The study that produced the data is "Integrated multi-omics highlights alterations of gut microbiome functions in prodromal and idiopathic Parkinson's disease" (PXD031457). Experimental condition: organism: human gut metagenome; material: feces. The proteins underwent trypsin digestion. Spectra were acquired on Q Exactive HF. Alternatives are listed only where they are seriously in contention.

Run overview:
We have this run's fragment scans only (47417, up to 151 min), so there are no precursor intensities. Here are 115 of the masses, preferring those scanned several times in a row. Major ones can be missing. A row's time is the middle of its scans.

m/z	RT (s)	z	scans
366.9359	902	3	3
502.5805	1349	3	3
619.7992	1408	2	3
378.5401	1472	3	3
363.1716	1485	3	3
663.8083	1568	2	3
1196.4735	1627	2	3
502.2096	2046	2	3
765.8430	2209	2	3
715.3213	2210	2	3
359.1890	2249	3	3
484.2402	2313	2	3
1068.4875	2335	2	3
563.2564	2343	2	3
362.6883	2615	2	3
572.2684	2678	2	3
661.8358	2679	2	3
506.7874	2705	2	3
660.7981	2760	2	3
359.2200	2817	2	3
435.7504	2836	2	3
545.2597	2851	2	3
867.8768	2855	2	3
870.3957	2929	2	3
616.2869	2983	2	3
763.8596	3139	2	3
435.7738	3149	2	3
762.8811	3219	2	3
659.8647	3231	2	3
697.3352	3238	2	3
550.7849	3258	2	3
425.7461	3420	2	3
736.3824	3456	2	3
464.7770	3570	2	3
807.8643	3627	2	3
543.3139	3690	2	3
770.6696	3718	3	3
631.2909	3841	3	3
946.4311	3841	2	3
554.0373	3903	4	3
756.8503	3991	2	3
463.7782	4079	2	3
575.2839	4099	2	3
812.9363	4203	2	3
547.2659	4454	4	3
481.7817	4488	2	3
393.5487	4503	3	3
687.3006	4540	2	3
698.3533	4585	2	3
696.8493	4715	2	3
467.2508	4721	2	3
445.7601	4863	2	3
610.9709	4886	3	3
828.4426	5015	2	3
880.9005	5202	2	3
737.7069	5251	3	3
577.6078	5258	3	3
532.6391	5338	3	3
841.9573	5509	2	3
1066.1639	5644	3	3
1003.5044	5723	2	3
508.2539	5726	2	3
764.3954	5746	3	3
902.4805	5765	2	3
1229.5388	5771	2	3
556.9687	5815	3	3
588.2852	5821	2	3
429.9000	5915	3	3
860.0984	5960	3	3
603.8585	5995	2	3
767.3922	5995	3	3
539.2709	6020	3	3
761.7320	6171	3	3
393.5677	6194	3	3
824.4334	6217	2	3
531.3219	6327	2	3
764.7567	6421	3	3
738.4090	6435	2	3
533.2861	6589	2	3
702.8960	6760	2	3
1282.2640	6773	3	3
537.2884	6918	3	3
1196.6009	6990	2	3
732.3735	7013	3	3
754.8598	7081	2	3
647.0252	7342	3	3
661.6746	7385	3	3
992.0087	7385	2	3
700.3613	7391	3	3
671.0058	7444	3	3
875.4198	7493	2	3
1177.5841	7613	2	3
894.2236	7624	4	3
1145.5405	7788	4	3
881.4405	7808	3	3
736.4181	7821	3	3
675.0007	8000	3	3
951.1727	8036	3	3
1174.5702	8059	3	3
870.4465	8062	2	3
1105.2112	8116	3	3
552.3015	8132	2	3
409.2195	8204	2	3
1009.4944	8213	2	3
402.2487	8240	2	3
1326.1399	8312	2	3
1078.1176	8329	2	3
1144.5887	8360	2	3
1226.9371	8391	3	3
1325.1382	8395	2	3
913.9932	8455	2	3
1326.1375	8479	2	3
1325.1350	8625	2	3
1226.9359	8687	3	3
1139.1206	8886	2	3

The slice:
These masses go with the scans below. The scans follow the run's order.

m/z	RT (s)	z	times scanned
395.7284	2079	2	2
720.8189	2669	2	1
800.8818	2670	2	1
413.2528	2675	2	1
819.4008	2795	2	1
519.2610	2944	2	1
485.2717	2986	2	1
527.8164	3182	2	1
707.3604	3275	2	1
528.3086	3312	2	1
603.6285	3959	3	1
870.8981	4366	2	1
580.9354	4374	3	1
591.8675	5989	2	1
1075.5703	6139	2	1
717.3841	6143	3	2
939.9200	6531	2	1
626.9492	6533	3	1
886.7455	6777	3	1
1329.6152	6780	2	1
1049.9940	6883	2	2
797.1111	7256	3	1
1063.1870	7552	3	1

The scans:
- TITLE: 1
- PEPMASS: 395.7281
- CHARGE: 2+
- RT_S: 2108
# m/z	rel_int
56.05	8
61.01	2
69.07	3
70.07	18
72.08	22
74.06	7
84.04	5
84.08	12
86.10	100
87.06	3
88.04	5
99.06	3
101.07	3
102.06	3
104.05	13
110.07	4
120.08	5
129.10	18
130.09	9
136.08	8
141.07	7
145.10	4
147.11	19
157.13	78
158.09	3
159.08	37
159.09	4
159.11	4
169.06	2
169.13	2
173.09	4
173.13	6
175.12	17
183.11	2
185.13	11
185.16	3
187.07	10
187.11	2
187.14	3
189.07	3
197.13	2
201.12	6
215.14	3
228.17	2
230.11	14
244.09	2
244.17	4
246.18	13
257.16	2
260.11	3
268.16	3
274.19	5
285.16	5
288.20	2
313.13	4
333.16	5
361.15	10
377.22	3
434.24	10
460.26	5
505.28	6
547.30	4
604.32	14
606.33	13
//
Matched peaks: 147.11 y1 +K | 246.18 y2 +V | 377.22 y3 +M | 434.24 y4 +G | 505.28 y5 +A | 606.33 y6 +T | 185.13 b2 +AI | 129.10 y1-H2O | 130.09 y1-NH3 | 228.17 y2-H2O | 268.16 b3-H2O | 157.13 a2 | 145.10 internal TA-CO | 173.09 internal TA | 187.14 internal IT-CO | 189.07 internal GM | 197.13 internal IT-H2O | 215.14 internal IT | 230.11 internal TAG | 260.11 internal AGM | 361.15 internal TAGM | 72.08 imm(V) | 74.06 imm(T) | 84.08 imm(K-NH3) | 86.10 imm(L/I) | 104.05 imm(M)
Candidates:
1. AITAGMVK, probability 99%

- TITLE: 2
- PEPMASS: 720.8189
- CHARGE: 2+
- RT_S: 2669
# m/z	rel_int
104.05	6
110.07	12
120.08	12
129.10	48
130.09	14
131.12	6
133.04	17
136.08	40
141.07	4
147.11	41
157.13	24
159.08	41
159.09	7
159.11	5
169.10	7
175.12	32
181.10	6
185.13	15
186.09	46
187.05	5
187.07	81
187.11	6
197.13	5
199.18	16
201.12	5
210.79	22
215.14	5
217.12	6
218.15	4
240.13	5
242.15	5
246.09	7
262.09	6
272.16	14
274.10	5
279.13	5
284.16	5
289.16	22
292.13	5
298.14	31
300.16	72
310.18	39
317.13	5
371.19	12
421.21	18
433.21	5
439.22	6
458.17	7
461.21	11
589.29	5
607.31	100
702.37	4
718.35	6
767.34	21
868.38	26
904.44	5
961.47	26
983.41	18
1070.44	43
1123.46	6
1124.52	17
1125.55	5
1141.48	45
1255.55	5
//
Matched peaks: 147.11 y1 +K | 310.18 y2 +Y | 439.22 y3 +E | 607.31 y5 +PA | 767.34 y6 +C[Carbamidomethyl] | 868.38 y7 +T | 983.41 y8 +D | 1070.44 y9 +S | 1141.48 y10 +A | 187.07 b2 +DA | 300.16 b3 +I | 371.19 b4 +A | 129.10 y1-H2O | 130.09 y1-NH3 | 421.21 y3-H2O | 1123.46 y10-H2O | 159.08 a2 | 272.16 a3 | 157.13 internal AI-CO | 169.10 internal PA | 185.13 internal AI | 262.09 internal TC[Carbamidomethyl] | 274.10 internal ASD | 298.14 internal PAE | 458.17 internal C[Carbamidomethyl]PAE | 461.21 internal PAEY | 133.04 imm(C(cam)) | 136.08 imm(Y)
Candidates:
1. DAIASDTC[Carbamidomethyl]PAEYK, probability 99%

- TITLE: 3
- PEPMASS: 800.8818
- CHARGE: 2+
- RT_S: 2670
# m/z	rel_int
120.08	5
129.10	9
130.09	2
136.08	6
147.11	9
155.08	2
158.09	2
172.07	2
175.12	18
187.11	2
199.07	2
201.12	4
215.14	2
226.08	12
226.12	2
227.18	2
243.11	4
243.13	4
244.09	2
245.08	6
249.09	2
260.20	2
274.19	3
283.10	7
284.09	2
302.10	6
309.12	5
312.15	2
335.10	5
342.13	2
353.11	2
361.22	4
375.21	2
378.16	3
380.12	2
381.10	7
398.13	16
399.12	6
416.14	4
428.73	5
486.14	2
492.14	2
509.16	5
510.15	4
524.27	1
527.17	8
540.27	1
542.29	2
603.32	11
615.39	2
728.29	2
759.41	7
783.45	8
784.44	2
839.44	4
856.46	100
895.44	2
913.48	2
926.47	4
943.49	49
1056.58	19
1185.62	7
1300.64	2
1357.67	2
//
Matched peaks: 175.12 y1 +R | 274.19 y2 +V | 361.22 y3 +S | 603.32 y5 +NQ | 759.41 y7 +GV | 856.46 y8 +P | 428.73 y8²⁺ | 943.49 y9 +S | 1056.58 y10 +L | 1185.62 y11 +E | 1300.64 y12 +D | 1357.67 y13 +G | 244.09 b2 +EN | 416.14 b4 +GD | 158.09 y1-NH3 | 839.44 y8-NH3 | 926.47 y9-NH3 | 226.08 b2-H2O | 283.10 b3-H2O | 284.09 b3-NH3 | 398.13 b4-H2O | 527.17 b5-H2O | 155.08 internal PG | 172.07 internal NG | 187.11 internal SV | 201.12 internal LS | 215.14 internal EL-CO | 243.11 internal NQ | 243.13 internal EL | 245.08 internal DE | 302.10 internal GDE
Candidates:
1. ENGDELSPGVNQSVR, probability 99%

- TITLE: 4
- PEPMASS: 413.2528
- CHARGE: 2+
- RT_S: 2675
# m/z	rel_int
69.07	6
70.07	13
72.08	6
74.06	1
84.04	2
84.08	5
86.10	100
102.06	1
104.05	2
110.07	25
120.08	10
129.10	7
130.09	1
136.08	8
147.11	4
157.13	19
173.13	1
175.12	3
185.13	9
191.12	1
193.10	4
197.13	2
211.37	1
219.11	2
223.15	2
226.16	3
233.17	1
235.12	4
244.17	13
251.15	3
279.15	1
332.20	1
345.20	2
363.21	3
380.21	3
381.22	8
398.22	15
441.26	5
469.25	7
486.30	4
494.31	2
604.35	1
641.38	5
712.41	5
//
Matched peaks: 147.11 y1 +K | 244.17 y2 +P | 381.22 y3 +H | 494.31 y4 +L | 641.38 y5 +F | 712.41 y6 +A | 185.13 b2 +IA | 332.20 b3 +F | 129.10 y1-H2O | 130.09 y1-NH3 | 226.16 y2-H2O | 363.21 y3-H2O | 157.13 a2 | 191.12 internal AF-CO | 219.11 internal AF | 223.15 internal LH-CO | 235.12 internal HP | 251.15 internal LH | 398.22 internal FLH | 469.25 internal AFLH | 70.07 imm(P) | 84.08 imm(K-NH3) | 86.10 imm(L/I) | 110.07 imm(H) | 120.08 imm(F)
Candidates:
1. IAFLHPK, probability 99%

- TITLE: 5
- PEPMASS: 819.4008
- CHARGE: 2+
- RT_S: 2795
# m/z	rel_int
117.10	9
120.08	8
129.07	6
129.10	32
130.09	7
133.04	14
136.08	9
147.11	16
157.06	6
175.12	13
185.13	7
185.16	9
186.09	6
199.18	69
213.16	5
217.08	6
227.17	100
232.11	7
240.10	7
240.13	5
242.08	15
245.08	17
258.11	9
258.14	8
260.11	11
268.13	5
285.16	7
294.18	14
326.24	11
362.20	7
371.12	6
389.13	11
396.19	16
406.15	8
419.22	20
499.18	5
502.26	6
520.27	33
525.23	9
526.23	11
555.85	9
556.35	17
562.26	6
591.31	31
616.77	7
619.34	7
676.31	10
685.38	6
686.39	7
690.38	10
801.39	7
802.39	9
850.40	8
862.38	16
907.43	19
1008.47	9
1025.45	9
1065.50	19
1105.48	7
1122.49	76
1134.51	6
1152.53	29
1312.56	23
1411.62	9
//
Matched peaks: 147.11 y1 +K | 362.20 y3 +SQ | 419.22 y4 +G | 520.27 y5 +T | 591.31 y6 +A | 690.38 y7 +V | 850.40 y8 +C[Carbamidomethyl] | 907.43 y9 +G | 1008.47 y10 +T | 1065.50 y11 +G | 1152.53 y12 +S | 1312.56 y13 +C[Carbamidomethyl] | 1411.62 y14 +V | 227.17 b2 +IL | 326.24 b3 +V | 129.10 y1-H2O | 130.09 y1-NH3 | 258.14 y2-NH3 | 502.26 y5-H2O | 1134.51 y12-H2O | 199.18 a2 | 185.16 internal LV-CO | 213.16 internal LV | 232.11 internal VC[Carbamidomethyl]-CO | 260.11 internal VC[Carbamidomethyl] | 133.04 imm(C(cam))
Candidates:
1. ILVC[Carbamidomethyl]SGTGC[Carbamidomethyl]VATGSQK, probability 99%

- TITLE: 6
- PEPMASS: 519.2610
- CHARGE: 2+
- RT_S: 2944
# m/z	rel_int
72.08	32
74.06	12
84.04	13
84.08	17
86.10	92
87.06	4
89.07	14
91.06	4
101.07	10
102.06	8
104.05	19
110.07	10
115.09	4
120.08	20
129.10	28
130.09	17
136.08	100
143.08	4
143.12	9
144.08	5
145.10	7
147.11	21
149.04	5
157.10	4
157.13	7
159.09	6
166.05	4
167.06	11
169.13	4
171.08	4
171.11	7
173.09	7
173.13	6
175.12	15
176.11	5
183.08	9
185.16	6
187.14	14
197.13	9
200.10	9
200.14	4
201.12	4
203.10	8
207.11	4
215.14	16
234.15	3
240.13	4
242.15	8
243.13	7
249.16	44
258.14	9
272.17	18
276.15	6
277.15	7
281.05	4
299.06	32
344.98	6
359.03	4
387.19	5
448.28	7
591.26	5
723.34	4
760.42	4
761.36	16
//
Matched peaks: 147.11 y1 +K | 276.15 y2 +E | 591.26 y5 +ADE | 761.36 y7 +GL | 277.15 b2 +YL | 129.10 y1-H2O | 130.09 y1-NH3 | 258.14 y2-H2O | 387.19 y3-H2O | 249.16 a2 | 242.15 internal GLA | 84.04 imm(E-H2O) | 84.08 imm(K-NH3) | 86.10 imm(L/I) | 102.06 imm(E) | 136.08 imm(Y)
Candidates:
1. YLGLADEEK, probability 95%

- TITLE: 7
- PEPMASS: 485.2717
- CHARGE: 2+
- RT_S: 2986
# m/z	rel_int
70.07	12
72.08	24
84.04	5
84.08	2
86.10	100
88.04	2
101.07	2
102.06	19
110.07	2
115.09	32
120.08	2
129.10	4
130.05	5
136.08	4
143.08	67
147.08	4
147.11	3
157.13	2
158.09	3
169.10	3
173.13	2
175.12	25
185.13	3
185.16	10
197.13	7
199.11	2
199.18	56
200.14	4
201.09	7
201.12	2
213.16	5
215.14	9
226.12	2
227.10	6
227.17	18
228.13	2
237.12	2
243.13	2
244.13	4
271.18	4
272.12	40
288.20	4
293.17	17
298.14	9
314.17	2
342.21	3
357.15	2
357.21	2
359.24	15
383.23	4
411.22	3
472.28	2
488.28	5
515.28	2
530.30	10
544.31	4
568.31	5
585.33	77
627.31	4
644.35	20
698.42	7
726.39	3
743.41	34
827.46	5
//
Matched peaks: 175.12 y1 +R | 288.20 y2 +I | 359.24 y3 +A | 488.28 y4 +E | 585.33 y5 +P | 293.17 y5²⁺ | 698.42 y6 +I | 827.46 y7 +E | 143.08 b2 +AA | 272.12 b3 +E | 158.09 y1-NH3 | 271.18 y2-NH3 | 342.21 y3-NH3 | 568.31 y5-NH3 | 115.09 a2 | 244.13 a3 | 157.13 internal AI-CO | 185.13 internal AI | 199.11 internal PE-CO | 201.09 internal AE | 215.14 internal EI-CO | 227.10 internal PE | 243.13 internal EI | 298.14 internal PEA | 314.17 internal AEI | 411.22 internal AEIP | 70.07 imm(P) | 84.04 imm(E-H2O) | 86.10 imm(L/I) | 102.06 imm(E)
Candidates:
1. AAEIPEAIR, probability 99%

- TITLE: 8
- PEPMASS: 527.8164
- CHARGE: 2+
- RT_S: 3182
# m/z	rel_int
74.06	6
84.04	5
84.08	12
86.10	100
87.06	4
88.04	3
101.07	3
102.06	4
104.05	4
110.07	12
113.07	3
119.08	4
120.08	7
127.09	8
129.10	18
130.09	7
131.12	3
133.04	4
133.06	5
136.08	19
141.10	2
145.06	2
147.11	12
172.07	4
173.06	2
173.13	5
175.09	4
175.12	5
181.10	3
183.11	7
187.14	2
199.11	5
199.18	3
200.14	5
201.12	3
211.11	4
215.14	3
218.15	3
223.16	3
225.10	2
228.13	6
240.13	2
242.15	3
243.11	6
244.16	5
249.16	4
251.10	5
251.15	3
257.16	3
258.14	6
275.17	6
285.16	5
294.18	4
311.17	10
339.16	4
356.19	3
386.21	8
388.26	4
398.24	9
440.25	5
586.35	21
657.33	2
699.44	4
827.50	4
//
Matched peaks: 147.11 y1 +K | 275.17 y2 +Q | 388.26 y3 +I | 586.35 y5 +PT | 699.44 y6 +L | 827.50 y8 +GA | 228.13 b2 +IN | 285.16 b3 +G | 356.19 b4 +A | 129.10 y1-H2O | 130.09 y1-NH3 | 258.14 y2-NH3 | 211.11 b2-NH3 | 339.16 b4-NH3 | 200.14 a2 | 257.16 a3 | 172.07 internal NG | 181.10 internal PT-H2O | 187.14 internal TI-CO | 199.11 internal PT | 215.14 internal TI | 242.15 internal IQ | 243.11 internal NGA | 440.25 internal PTIQ | 74.06 imm(T) | 84.04 imm(Q-NH3) | 84.08 imm(K-NH3) | 86.10 imm(L/I) | 87.06 imm(N) | 101.07 imm(Q)
Candidates:
1. INGALPTIQK, probability 99%

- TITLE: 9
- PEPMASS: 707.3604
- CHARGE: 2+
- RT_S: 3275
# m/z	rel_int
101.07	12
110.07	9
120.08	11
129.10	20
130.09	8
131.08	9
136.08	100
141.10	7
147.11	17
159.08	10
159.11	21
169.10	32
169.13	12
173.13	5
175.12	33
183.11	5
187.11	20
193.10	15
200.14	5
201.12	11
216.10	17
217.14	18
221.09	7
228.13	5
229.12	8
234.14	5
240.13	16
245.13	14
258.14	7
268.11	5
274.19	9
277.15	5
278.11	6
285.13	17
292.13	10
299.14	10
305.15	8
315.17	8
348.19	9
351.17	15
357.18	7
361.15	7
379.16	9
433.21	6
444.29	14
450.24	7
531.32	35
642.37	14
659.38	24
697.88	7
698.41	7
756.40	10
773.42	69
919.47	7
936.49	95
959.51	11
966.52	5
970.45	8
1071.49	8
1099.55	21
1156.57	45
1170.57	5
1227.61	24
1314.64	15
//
Matched peaks: 175.12 y1 +R | 274.19 y2 +V | 444.29 y4 +GL | 531.32 y5 +S | 659.38 y6 +Q | 773.42 y7 +N | 936.49 y8 +Y | 1099.55 y9 +Y | 1156.57 y10 +G | 1227.61 y11 +A | 1314.64 y12 +S | 187.11 b2 +VS | 258.14 b3 +A | 315.17 b4 +G | 756.40 y7-NH3 | 919.47 y8-NH3 | 169.10 b2-H2O | 240.13 b3-H2O | 159.11 a2 | 131.08 internal SA-CO | 159.08 internal SA | 193.10 internal GY-CO | 216.10 internal QS | 221.09 internal GY | 278.11 internal YN | 292.13 internal AGY | 379.16 internal SAGY | 101.07 imm(Q) | 136.08 imm(Y)
Candidates:
1. VSAGYYNQSGLVR, probability 99%

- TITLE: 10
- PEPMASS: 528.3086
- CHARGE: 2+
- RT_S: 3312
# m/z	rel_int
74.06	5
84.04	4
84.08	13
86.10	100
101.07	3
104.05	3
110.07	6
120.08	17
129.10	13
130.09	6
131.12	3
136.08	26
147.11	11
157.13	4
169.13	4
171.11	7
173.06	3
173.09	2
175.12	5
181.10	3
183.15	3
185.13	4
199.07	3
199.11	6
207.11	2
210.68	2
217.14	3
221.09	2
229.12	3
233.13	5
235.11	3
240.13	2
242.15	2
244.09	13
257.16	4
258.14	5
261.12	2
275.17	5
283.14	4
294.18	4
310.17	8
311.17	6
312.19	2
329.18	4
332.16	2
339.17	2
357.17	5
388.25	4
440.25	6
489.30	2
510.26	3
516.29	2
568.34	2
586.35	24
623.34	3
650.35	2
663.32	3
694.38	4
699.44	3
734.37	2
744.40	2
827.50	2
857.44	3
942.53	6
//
Against scan 8, this peptide measures about 0.98 Da heavier. Shared peaks include scan 8's y1, y2, y3, y5, y6 and y8. Moved by the same mass: scan 8's b2 to 229.12, b4 to 357.17.
Matched peaks: 147.11 y1 +K | 275.17 y2 +Q | 388.25 y3 +I | 489.30 y4 +T | 586.35 y5 +P | 699.44 y6 +L | 827.50 y8 +GA | 942.53 y9 +N[Deamidated] | 229.12 b2 +IN[Deamidated] | 357.17 b4 +GA | 129.10 y1-H2O | 130.09 y1-NH3 | 257.16 y2-H2O | 568.34 y5-H2O | 339.17 b4-H2O | 650.35 b7-H2O | 258.14 a3 | 329.18 a4 | 157.13 internal AL-CO | 171.11 internal PT-CO | 173.06 internal N[Deamidated]G | 181.10 internal PT-H2O | 185.13 internal AL | 199.11 internal PT | 242.15 internal IQ | 244.09 internal N[Deamidated]GA | 294.18 internal LPT-H2O | 312.19 internal LPT | 440.25 internal PTIQ | 74.06 imm(T) | 84.04 imm(Q-NH3) | 84.08 imm(K-NH3) | 86.10 imm(L/I) | 101.07 imm(Q)
Candidates:
1. IN[Deamidated]GALPTIQK, probability 99%

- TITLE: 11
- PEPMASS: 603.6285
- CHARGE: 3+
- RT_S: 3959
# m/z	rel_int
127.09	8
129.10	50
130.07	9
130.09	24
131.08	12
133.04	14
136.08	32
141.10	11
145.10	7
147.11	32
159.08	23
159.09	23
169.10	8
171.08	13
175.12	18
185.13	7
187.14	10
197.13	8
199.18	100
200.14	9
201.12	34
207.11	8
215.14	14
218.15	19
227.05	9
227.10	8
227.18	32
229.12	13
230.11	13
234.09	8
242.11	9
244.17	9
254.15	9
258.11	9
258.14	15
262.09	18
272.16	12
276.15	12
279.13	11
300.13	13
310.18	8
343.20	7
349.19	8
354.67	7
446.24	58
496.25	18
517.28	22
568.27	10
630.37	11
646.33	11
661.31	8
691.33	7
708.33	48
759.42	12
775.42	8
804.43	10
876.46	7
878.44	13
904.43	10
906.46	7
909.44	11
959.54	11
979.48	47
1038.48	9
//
Matched peaks: 147.11 y1 +K | 218.15 y2 +A | 349.19 y3 +M | 446.24 y4 +P | 517.28 y5 +A | 630.37 y6 +L | 904.43 y8 +NC[Carbamidomethyl] | 227.18 b2 +II | 129.10 y1-H2O | 130.09 y1-NH3 | 200.14 y2-H2O | 201.12 y2-NH3 | 199.18 a2 | 230.11 internal SAA | 254.15 internal ISA-H2O | 272.16 internal ISA | 343.20 internal ISAA | 133.04 imm(C(cam))
Candidates:
1. IISAASC[Carbamidomethyl]TTNC[Carbamidomethyl]LAPMAK, probability 99%

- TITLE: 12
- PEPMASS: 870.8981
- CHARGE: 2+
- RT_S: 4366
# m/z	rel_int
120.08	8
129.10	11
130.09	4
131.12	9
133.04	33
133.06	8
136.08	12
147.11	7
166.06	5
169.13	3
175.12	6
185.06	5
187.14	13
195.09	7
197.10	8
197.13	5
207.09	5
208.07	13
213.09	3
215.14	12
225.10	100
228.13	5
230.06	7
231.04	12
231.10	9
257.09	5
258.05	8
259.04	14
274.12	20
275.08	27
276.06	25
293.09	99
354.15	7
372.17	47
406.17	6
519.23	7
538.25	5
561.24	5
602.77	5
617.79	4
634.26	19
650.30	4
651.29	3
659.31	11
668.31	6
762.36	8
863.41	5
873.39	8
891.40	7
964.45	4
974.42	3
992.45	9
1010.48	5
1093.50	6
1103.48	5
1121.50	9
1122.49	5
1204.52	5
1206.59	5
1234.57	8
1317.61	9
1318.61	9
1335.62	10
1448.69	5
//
Matched peaks: 133.06 y1 +N | 293.09 y2 +C[Carbamidomethyl] | 406.17 y3 +I | 225.10 b2 +SH | 372.17 b3 +F | 519.23 b4 +F | 634.26 b5 +D | 762.36 b6 +K | 891.40 b7 +E | 992.45 b8 +T | 1121.50 b9 +E | 561.24 b9²⁺ | 1234.57 b10 +L | 617.79 b10²⁺ | 1335.62 b11 +T | 668.31 b11²⁺ | 1448.69 b12 +I | 275.08 y2-H2O | 276.06 y2-NH3 | 207.09 b2-H2O | 354.15 b3-H2O | 873.39 b7-H2O | 974.42 b8-H2O | 1103.48 b9-H2O | 1317.61 b11-H2O | 659.31 b11-H2O²⁺ | 197.10 a2 | 863.41 a7 | 964.45 a8 | 187.14 internal LT-CO | 197.13 internal LT-H2O | 213.09 internal ET-H2O | 215.14 internal LT | 231.10 internal ET | 274.12 internal IC[Carbamidomethyl] | 120.08 imm(F) | 133.04 imm(C(cam)) | 1318.61 b11-H2O M+1
Candidates:
1. SHFFDKETELTIC[Carbamidomethyl]N, probability 99%

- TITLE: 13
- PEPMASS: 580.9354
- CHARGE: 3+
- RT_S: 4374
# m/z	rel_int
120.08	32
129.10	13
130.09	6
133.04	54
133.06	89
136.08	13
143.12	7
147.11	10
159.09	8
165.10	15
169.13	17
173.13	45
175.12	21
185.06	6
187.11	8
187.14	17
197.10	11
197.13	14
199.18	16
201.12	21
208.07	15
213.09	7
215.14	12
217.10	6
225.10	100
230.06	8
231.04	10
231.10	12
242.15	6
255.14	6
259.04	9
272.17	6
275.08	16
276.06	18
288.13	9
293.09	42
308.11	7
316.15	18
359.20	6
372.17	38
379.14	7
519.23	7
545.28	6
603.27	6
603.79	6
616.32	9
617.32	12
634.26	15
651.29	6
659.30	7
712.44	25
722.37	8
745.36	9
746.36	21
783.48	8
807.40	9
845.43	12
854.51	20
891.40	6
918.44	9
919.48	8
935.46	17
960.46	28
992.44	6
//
Same neutral mass as scan 12, at another charge and at about the same time. The peaks in common include that scan's b2, b3, b4, b5, b7, b8, y1 and y2.
Matched peaks: 133.06 y1 +N | 293.09 y2 +C[Carbamidomethyl] | 225.10 b2 +SH | 372.17 b3 +F | 519.23 b4 +F | 634.26 b5 +D | 891.40 b7 +KE | 992.44 b8 +T | 275.08 y2-H2O | 276.06 y2-NH3 | 659.30 b11-H2O²⁺ | 197.10 a2 | 120.08 imm(F) | 133.04 imm(C(cam))
Candidates:
1. SHFFDKETELTIC[Carbamidomethyl]N, probability 99%
Apparently also in the isolation window: SLDVEAWSPR, charge 2, m/z 580.29; its peaks: 175.12 y1 | 201.12 b2 | 272.17 y2 | 316.15 b3 | 545.28 y4 | 616.32 y5 | 745.36 y6

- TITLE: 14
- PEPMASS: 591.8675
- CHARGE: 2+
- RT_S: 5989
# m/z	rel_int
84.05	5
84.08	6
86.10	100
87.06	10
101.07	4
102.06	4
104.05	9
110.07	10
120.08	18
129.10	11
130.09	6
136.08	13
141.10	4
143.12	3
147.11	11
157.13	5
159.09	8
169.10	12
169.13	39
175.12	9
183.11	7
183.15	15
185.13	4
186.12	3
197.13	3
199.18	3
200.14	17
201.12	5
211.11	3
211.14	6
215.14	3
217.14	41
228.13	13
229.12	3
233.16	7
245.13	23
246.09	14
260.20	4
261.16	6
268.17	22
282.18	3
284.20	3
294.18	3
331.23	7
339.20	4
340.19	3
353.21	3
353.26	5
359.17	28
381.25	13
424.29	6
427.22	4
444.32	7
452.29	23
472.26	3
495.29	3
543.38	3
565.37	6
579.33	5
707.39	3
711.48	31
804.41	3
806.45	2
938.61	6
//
Matched peaks: 147.11 y1 +K | 260.20 y2 +I | 331.23 y3 +A | 444.32 y4 +I | 543.38 y5 +V | 711.48 y7 +PA | 938.61 y9 +NI | 245.13 b2 +IM | 359.17 b3 +N | 472.26 b4 +I | 129.10 y1-H2O | 130.09 y1-NH3 | 217.14 a2 | 141.10 internal PA-CO | 157.13 internal IA-CO | 169.10 internal PA | 183.15 internal IP-CO | 185.13 internal IA | 200.14 internal NI-CO | 211.14 internal IP | 228.13 internal NI | 246.09 internal MN | 268.17 internal PAV | 282.18 internal IPA | 284.20 internal AVI | 381.25 internal IPAV | 452.29 internal PAVIA | 565.37 internal PAVIAI | 84.08 imm(K-NH3) | 86.10 imm(L/I) | 87.06 imm(N) | 104.05 imm(M)
Candidates:
1. IMNIPAVIAIK, probability 99%

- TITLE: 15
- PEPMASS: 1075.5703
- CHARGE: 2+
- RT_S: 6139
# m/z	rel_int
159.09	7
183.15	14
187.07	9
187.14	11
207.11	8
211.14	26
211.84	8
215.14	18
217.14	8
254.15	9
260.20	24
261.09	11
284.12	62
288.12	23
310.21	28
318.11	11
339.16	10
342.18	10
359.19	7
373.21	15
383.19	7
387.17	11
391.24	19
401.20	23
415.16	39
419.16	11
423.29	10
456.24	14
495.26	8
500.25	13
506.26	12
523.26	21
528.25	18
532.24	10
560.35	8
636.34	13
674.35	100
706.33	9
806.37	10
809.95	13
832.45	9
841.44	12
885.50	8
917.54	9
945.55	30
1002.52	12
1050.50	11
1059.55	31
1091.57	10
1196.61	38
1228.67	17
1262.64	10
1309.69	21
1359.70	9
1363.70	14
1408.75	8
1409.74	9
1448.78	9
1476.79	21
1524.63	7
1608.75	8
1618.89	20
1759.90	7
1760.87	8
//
Matched peaks: 260.20 y2 +IK | 391.24 y3 +M | 506.26 y4 +D | 674.35 y6 +PA | 1002.52 y10 | 1059.55 y11 +G | 1196.61 y12 +H | 1309.69 y13 +L | 1408.75 y14 +V | 1618.89 y16 +PL | 809.95 y16²⁺ | 215.14 b2 +LT | 401.20 b4 +GE | 532.24 b5 +M | 841.44 b8 +PLV | 1363.70 b14 | 1476.79 b15 +I | 1759.90 b18 +PAD | 254.15 b3-H2O | 383.19 b4-H2O | 187.14 a2 | 373.21 a4 | 183.15 internal PL-CO | 187.07 internal GE | 211.14 internal PL | 261.09 internal EM | 284.12 internal PAD | 288.12 internal TGE | 310.21 internal PLV | 318.11 internal GEM | 342.18 internal MPL | 415.16 internal GEMP | 419.16 internal TGEM | 423.29 internal PLVL | 528.25 internal PADMI | 560.35 internal PLVLH | 1409.74 y14 M+1
Candidates:
1. LTGEMPLVLHGGTGIPADMIK, probability 99%

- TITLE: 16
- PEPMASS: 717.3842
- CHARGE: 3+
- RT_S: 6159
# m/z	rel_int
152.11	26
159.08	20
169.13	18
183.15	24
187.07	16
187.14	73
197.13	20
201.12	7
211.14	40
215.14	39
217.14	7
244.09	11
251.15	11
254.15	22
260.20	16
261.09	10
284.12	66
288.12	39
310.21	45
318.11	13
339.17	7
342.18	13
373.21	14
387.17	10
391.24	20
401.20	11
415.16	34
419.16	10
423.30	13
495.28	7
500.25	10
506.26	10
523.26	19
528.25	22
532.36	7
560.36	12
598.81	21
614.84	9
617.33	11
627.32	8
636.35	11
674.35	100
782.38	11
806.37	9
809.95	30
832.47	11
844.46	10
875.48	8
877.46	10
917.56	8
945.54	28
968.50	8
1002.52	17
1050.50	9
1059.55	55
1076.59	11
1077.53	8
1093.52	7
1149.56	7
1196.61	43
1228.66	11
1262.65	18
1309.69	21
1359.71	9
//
The same neutral mass as scan 15, at another charge and at about the same time. Recurring here: scan 15's y3, y4, y6, y10, y11, y12, y13 and y16²⁺.
Matched peaks: 260.20 y2 +IK | 391.24 y3 +M | 506.26 y4 +D | 674.35 y6 +PA | 844.46 y8 +GI | 1002.52 y10 +GT | 1059.55 y11 +G | 1196.61 y12 +H | 598.81 y12²⁺ | 1309.69 y13 +L | 809.95 y16²⁺ +PLV | 875.48 y17²⁺ +M | 968.50 y19²⁺ +GE | 215.14 b2 +LT | 401.20 b4 +GE | 197.13 b2-H2O | 254.15 b3-H2O | 187.14 a2 | 373.21 a4 | 159.08 internal TG | 183.15 internal PL-CO | 187.07 internal GE | 211.14 internal PL | 251.15 internal LH | 261.09 internal EM | 284.12 internal PAD | 288.12 internal TGE | 310.21 internal PLV | 318.11 internal GEM | 342.18 internal MPL | 415.16 internal GEMP | 419.16 internal TGEM | 423.30 internal PLVL | 528.25 internal PADMI | 560.36 internal PLVLH
Candidates:
1. LTGEMPLVLHGGTGIPADMIK, probability 99%

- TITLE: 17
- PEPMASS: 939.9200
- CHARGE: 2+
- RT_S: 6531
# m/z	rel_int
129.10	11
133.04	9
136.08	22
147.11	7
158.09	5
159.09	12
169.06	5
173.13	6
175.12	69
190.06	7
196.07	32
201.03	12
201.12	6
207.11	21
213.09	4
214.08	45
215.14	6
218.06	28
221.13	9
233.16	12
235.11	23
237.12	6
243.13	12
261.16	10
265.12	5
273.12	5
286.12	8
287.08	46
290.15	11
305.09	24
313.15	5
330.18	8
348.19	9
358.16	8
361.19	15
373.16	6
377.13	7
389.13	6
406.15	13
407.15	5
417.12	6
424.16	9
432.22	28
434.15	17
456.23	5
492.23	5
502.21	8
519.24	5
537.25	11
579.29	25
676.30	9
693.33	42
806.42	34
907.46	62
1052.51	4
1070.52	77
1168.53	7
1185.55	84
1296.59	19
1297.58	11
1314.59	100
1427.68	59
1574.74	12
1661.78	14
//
Matched peaks: 175.12 y1 +R | 290.15 y2 +D | 432.22 y4 +AA | 579.29 y5 +F | 693.33 y6 +N | 806.42 y7 +L | 907.46 y8 +T | 1070.52 y9 +Y | 1185.55 y10 +D | 1314.59 y11 +E | 1427.68 y12 +L | 1574.74 y13 +F | 1661.78 y14 +S | 218.06 b2 +GC[Carbamidomethyl] | 305.09 b3 +S | 158.09 y1-NH3 | 273.12 y2-NH3 | 676.30 y6-NH3 | 1052.51 y9-H2O | 1168.53 y10-NH3 | 1296.59 y11-H2O | 1297.58 y11-NH3 | 287.08 b3-H2O | 434.15 b4-H2O | 190.06 a2 | 207.11 internal SF-CO | 215.14 internal TL | 233.16 internal FL-CO | 235.11 internal SF | 237.12 internal YT-CO | 243.13 internal LE | 261.16 internal FL | 265.12 internal YT | 330.18 internal SFL-H2O | 348.19 internal SFL | 358.16 internal LED | 133.04 imm(C(cam)) | 136.08 imm(Y)
Candidates:
1. GC[Carbamidomethyl]SFLEDYTLNFAADR, probability 99%

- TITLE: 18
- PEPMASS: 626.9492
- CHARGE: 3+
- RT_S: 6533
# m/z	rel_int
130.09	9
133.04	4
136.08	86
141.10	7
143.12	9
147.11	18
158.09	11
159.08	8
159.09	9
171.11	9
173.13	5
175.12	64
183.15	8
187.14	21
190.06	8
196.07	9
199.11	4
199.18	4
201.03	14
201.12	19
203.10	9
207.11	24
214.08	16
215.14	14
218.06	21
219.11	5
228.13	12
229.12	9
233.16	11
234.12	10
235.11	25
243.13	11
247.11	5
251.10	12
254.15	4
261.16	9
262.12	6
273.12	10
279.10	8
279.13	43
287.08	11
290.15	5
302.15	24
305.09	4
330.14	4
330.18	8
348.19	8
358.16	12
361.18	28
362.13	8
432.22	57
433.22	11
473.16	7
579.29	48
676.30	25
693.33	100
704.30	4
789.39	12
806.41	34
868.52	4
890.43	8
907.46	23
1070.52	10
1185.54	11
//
The same neutral mass as scan 17, at another charge and at about the same time. Recurring here: scan 17's y2, y4, y5, y6, y7, y8, y9 and y10.
Matched peaks: 175.12 y1 +R | 290.15 y2 +D | 361.18 y3 +A | 432.22 y4 +A | 579.29 y5 +F | 693.33 y6 +N | 806.41 y7 +L | 907.46 y8 +T | 1070.52 y9 +Y | 1185.54 y10 +D | 218.06 b2 +GC[Carbamidomethyl] | 305.09 b3 +S | 158.09 y1-NH3 | 273.12 y2-NH3 | 676.30 y6-NH3 | 789.39 y7-NH3 | 890.43 y8-NH3 | 287.08 b3-H2O | 190.06 a2 | 187.14 internal TL-CO | 207.11 internal SF-CO | 215.14 internal TL | 219.11 internal FA | 228.13 internal LN | 233.16 internal FL-CO | 234.12 internal NF-CO | 235.11 internal SF | 243.13 internal LE | 251.10 internal DY-CO | 261.16 internal FL | 262.12 internal NF | 279.10 internal DY | 330.18 internal SFL-H2O | 348.19 internal SFL | 358.16 internal LED | 133.04 imm(C(cam)) | 136.08 imm(Y)
Candidates:
1. GC[Carbamidomethyl]SFLEDYTLNFAADR, probability 99%

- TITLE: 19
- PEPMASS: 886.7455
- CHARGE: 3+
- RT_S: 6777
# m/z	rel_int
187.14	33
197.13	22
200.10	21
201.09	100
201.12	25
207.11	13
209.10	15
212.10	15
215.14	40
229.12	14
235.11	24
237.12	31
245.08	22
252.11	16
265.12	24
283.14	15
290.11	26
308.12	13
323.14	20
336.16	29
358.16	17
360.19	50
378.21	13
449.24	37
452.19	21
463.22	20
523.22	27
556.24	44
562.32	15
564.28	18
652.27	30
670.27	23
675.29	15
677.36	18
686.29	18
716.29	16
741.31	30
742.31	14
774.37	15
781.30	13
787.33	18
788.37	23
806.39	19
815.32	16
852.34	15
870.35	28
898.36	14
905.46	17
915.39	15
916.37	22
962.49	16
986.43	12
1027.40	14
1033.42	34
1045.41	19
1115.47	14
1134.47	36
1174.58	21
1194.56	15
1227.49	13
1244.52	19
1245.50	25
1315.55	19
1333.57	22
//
Matched peaks: 556.24 y5 | 670.27 y6 +N | 741.31 y7 +A | 870.35 y8 +E | 1033.42 y9 +Y | 1134.47 y10 +T | 1333.57 y12 +AQ | 215.14 b2 +LT | 378.21 b3 +Y | 449.24 b4 +A | 562.32 b5 +L | 677.36 b6 +D | 806.39 b7 +E | 905.46 b8 +V | 962.49 b9 +G | 201.09 y2-H2O | 652.27 y6-H2O | 852.34 y8-H2O | 1244.52 y11-H2O | 1245.50 y11-NH3 | 1315.55 y12-H2O | 197.13 b2-H2O | 360.19 b3-H2O | 788.37 b7-H2O | 1194.56 b11-H2O | 187.14 a2 | 200.10 internal AQ | 201.12 internal SI | 207.11 internal YA-CO | 209.10 internal HA | 229.12 internal LD | 235.11 internal YA | 237.12 internal TY-CO | 245.08 internal DE | 252.11 internal NH | 265.12 internal TY | 290.11 internal GYS-H2O | 308.12 internal GYS | 323.14 internal ANH | 336.16 internal TYA | 358.16 internal LDE | 452.19 internal EANH | 463.22 internal YALD
Candidates:
1. LTYALDEVGYSIAQTYEANHAEEA, probability 99%

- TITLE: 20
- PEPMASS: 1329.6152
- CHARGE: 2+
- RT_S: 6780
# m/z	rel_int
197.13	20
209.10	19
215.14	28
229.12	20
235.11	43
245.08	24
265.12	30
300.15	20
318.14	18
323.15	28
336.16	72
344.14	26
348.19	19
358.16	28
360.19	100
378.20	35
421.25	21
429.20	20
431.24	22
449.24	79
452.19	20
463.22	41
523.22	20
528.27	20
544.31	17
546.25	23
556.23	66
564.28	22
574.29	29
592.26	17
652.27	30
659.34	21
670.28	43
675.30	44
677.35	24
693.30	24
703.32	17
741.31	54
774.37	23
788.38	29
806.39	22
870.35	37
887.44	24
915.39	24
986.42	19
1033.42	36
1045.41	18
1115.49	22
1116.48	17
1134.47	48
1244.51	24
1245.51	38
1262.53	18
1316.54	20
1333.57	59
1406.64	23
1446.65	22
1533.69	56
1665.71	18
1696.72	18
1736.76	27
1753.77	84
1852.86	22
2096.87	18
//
Same neutral mass as scan 19, in a different charge state and at about the same time. Shared peaks include that scan's b7, y5, y6, y7, y8, y9, y10 and y12.
Matched peaks: 556.23 y5 | 670.28 y6 +N | 741.31 y7 +A | 870.35 y8 +E | 1033.42 y9 +Y | 1134.47 y10 +T | 1262.53 y11 +Q | 1333.57 y12 +A | 1446.65 y13 +I | 1533.69 y14 +S | 1696.72 y15 +Y | 1753.77 y16 +G | 1852.86 y17 +V | 2096.87 y19 +DE | 215.14 b2 +LT | 378.20 b3 +Y | 449.24 b4 +A | 677.35 b6 +LD | 806.39 b7 +E | 652.27 y6-H2O | 1244.51 y11-H2O | 1245.51 y11-NH3 | 1316.54 y12-NH3 | 1736.76 y16-NH3 | 197.13 b2-H2O | 360.19 b3-H2O | 431.24 b4-H2O | 544.31 b5-H2O | 659.34 b6-H2O | 788.38 b7-H2O | 887.44 b8-H2O | 209.10 internal HA | 229.12 internal LD | 235.11 internal YA | 245.08 internal DE | 265.12 internal TY | 300.15 internal ALD | 318.14 internal TYA-H2O | 323.15 internal ANH | 336.16 internal TYA | 344.14 internal DEV | 348.19 internal YAL | 358.16 internal LDE | 429.20 internal ALDE | 452.19 internal EANH | 463.22 internal YALD
Candidates:
1. LTYALDEVGYSIAQTYEANHAEEA, probability 99%

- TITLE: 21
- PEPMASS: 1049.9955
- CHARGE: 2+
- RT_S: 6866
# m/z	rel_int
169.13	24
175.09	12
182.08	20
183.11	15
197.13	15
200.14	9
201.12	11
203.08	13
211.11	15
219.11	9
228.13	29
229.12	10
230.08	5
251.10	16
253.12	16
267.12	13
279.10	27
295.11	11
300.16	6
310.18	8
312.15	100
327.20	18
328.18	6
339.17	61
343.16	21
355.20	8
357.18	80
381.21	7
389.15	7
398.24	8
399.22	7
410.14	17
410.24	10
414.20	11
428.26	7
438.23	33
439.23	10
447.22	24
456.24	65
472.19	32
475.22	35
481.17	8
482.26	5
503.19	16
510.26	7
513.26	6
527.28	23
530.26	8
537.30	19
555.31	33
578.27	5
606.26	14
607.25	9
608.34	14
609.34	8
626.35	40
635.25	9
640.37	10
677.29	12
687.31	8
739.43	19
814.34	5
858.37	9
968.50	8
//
Matched peaks: 182.08 y1 +Y | 253.12 y2 +A | 858.37 y7 | 229.12 b2 +EV | 357.18 b3 +Q | 456.24 b4 +V | 555.31 b5 +V | 626.35 b6 +A | 739.43 b7 +I | 968.50 b9 +ND | 211.11 b2-H2O | 339.17 b3-H2O | 438.23 b4-H2O | 537.30 b5-H2O | 608.34 b6-H2O | 201.12 a2 | 169.13 internal PV-CO | 175.09 internal MA-CO | 197.13 internal PV | 200.14 internal VQ-CO | 203.08 internal MA | 228.13 internal VQ | 230.08 internal ND | 251.10 internal DY-CO | 267.12 internal YM-CO | 279.10 internal DY | 295.11 internal YM | 312.15 internal PVD | 327.20 internal VQV | 343.16 internal IND | 389.15 internal DLC[Carbamidomethyl] | 398.24 internal QVVA | 410.14 internal DYM | 414.20 internal AIND | 472.19 internal C[Carbamidomethyl]PVD | 475.22 internal PVDY | 481.17 internal DYMA | 503.19 internal NDLC[Carbamidomethyl] | 606.26 internal PVDYM | 677.29 internal PVDYMA
Candidates:
1. EVQVVAINDLC[Carbamidomethyl]PVDYMAY, probability 99%

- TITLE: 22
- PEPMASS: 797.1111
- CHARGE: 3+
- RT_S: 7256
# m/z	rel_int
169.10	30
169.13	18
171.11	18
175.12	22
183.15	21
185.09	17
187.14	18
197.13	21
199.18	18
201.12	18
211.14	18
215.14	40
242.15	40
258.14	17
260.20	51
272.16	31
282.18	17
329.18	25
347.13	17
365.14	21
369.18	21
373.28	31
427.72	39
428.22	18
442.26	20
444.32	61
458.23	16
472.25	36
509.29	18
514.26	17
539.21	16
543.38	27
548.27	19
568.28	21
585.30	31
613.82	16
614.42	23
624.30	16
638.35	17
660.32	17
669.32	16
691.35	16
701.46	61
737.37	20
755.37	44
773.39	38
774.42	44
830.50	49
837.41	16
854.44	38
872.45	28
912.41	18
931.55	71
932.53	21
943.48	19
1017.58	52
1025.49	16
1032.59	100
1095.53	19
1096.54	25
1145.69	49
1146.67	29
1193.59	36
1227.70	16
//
Matched peaks: 260.20 y2 +IK | 373.28 y3 +I | 187.14 y3²⁺ | 444.32 y4 +A | 543.38 y5 +V | 614.42 y6 +A | 701.46 y7 +S | 830.50 y8 +E | 931.55 y9 +T | 1032.59 y10 +T | 1145.69 y11 +L | 272.16 b3 +SAL | 514.26 b5 +QN | 585.30 b6 +A | 773.39 b8 +TS | 872.45 b9 +V | 943.48 b10 +A | 568.28 b6-NH3 | 669.32 b7-NH3 | 755.37 b8-H2O | 854.44 b9-H2O | 171.11 internal VA | 197.13 internal TL-H2O | 215.14 internal TL | 242.15 internal LQ | 258.14 internal SVA | 329.18 internal SAVA
Candidates:
1. SALQNATSVASTLLTTESAVAIIK, probability 99%

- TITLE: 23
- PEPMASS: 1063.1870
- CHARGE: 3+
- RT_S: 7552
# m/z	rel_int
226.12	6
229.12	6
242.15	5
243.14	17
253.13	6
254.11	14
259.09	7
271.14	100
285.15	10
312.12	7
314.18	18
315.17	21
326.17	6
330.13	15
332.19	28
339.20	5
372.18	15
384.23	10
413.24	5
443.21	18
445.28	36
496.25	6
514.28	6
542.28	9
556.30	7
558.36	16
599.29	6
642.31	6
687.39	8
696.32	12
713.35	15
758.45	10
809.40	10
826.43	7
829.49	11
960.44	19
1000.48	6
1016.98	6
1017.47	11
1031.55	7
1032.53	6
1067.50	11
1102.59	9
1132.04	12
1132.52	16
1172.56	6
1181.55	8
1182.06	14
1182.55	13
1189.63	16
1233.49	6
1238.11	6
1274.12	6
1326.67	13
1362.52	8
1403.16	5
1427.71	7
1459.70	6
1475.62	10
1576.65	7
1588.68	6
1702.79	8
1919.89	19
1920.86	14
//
Matched peaks: 332.19 y3 +QGK | 445.28 y4 +L | 558.36 y5 +I | 687.39 y6 +E | 758.45 y7 +A | 829.49 y8 +A | 1031.55 y10 +AM | 1102.59 y11 +A | 1189.63 y12 +S | 1326.67 y13 +H | 1427.71 y14 +T | 1919.89 y19 | 960.44 y19²⁺ | 1016.98 y20²⁺ +I | 1067.50 y21²⁺ +T | 1132.04 y22²⁺ +E | 1181.55 y23²⁺ +V | 1238.11 y24²⁺ +L | 271.14 b3 +NGV | 384.23 b4 +I | 642.31 b6 +EE | 713.35 b7 +A | 826.43 b8 +L | 315.17 y3-NH3 | 1172.56 y23-H2O²⁺ | 253.13 b3-H2O | 254.11 b3-NH3 | 496.25 b5-NH3 | 696.32 b7-NH3 | 809.40 b8-NH3 | 229.12 internal VE | 242.15 internal LQ | 259.09 internal EE | 312.12 internal EEA-H2O | 330.13 internal EEA | 372.18 internal IEE | 413.24 internal EALV
Candidates:
1. NGVIEEALVETIGC[Carbamidomethyl]SGMTHSAAMAAEILQGK, probability 99%

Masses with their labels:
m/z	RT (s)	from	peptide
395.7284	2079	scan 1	AITAGMVK
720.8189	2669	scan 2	DAIASDTC[Carbamidomethyl]PAEYK
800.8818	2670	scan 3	ENGDELSPGVNQSVR
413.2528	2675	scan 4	IAFLHPK
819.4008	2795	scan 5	ILVC[Carbamidomethyl]SGTGC[Carbamidomethyl]VATGSQK
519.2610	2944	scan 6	YLGLADEEK
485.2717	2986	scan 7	AAEIPEAIR
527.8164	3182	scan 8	INGALPTIQK
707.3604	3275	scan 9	VSAGYYNQSGLVR
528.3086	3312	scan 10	IN[Deamidated]GALPTIQK
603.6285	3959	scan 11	IISAASC[Carbamidomethyl]TTNC[Carbamidomethyl]LAPMAK
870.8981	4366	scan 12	SHFFDKETELTIC[Carbamidomethyl]N
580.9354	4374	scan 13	SHFFDKETELTIC[Carbamidomethyl]N
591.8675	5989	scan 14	IMNIPAVIAIK
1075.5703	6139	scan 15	LTGEMPLVLHGGTGIPADMIK
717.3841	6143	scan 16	LTGEMPLVLHGGTGIPADMIK
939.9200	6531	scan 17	GC[Carbamidomethyl]SFLEDYTLNFAADR
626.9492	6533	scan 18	GC[Carbamidomethyl]SFLEDYTLNFAADR
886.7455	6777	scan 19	LTYALDEVGYSIAQTYEANHAEEA
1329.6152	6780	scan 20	LTYALDEVGYSIAQTYEANHAEEA
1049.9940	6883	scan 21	EVQVVAINDLC[Carbamidomethyl]PVDYMAY
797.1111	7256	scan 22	SALQNATSVASTLLTTESAVAIIK
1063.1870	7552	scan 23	NGVIEEALVETIGC[Carbamidomethyl]SGMTHSAAMAAEILQGK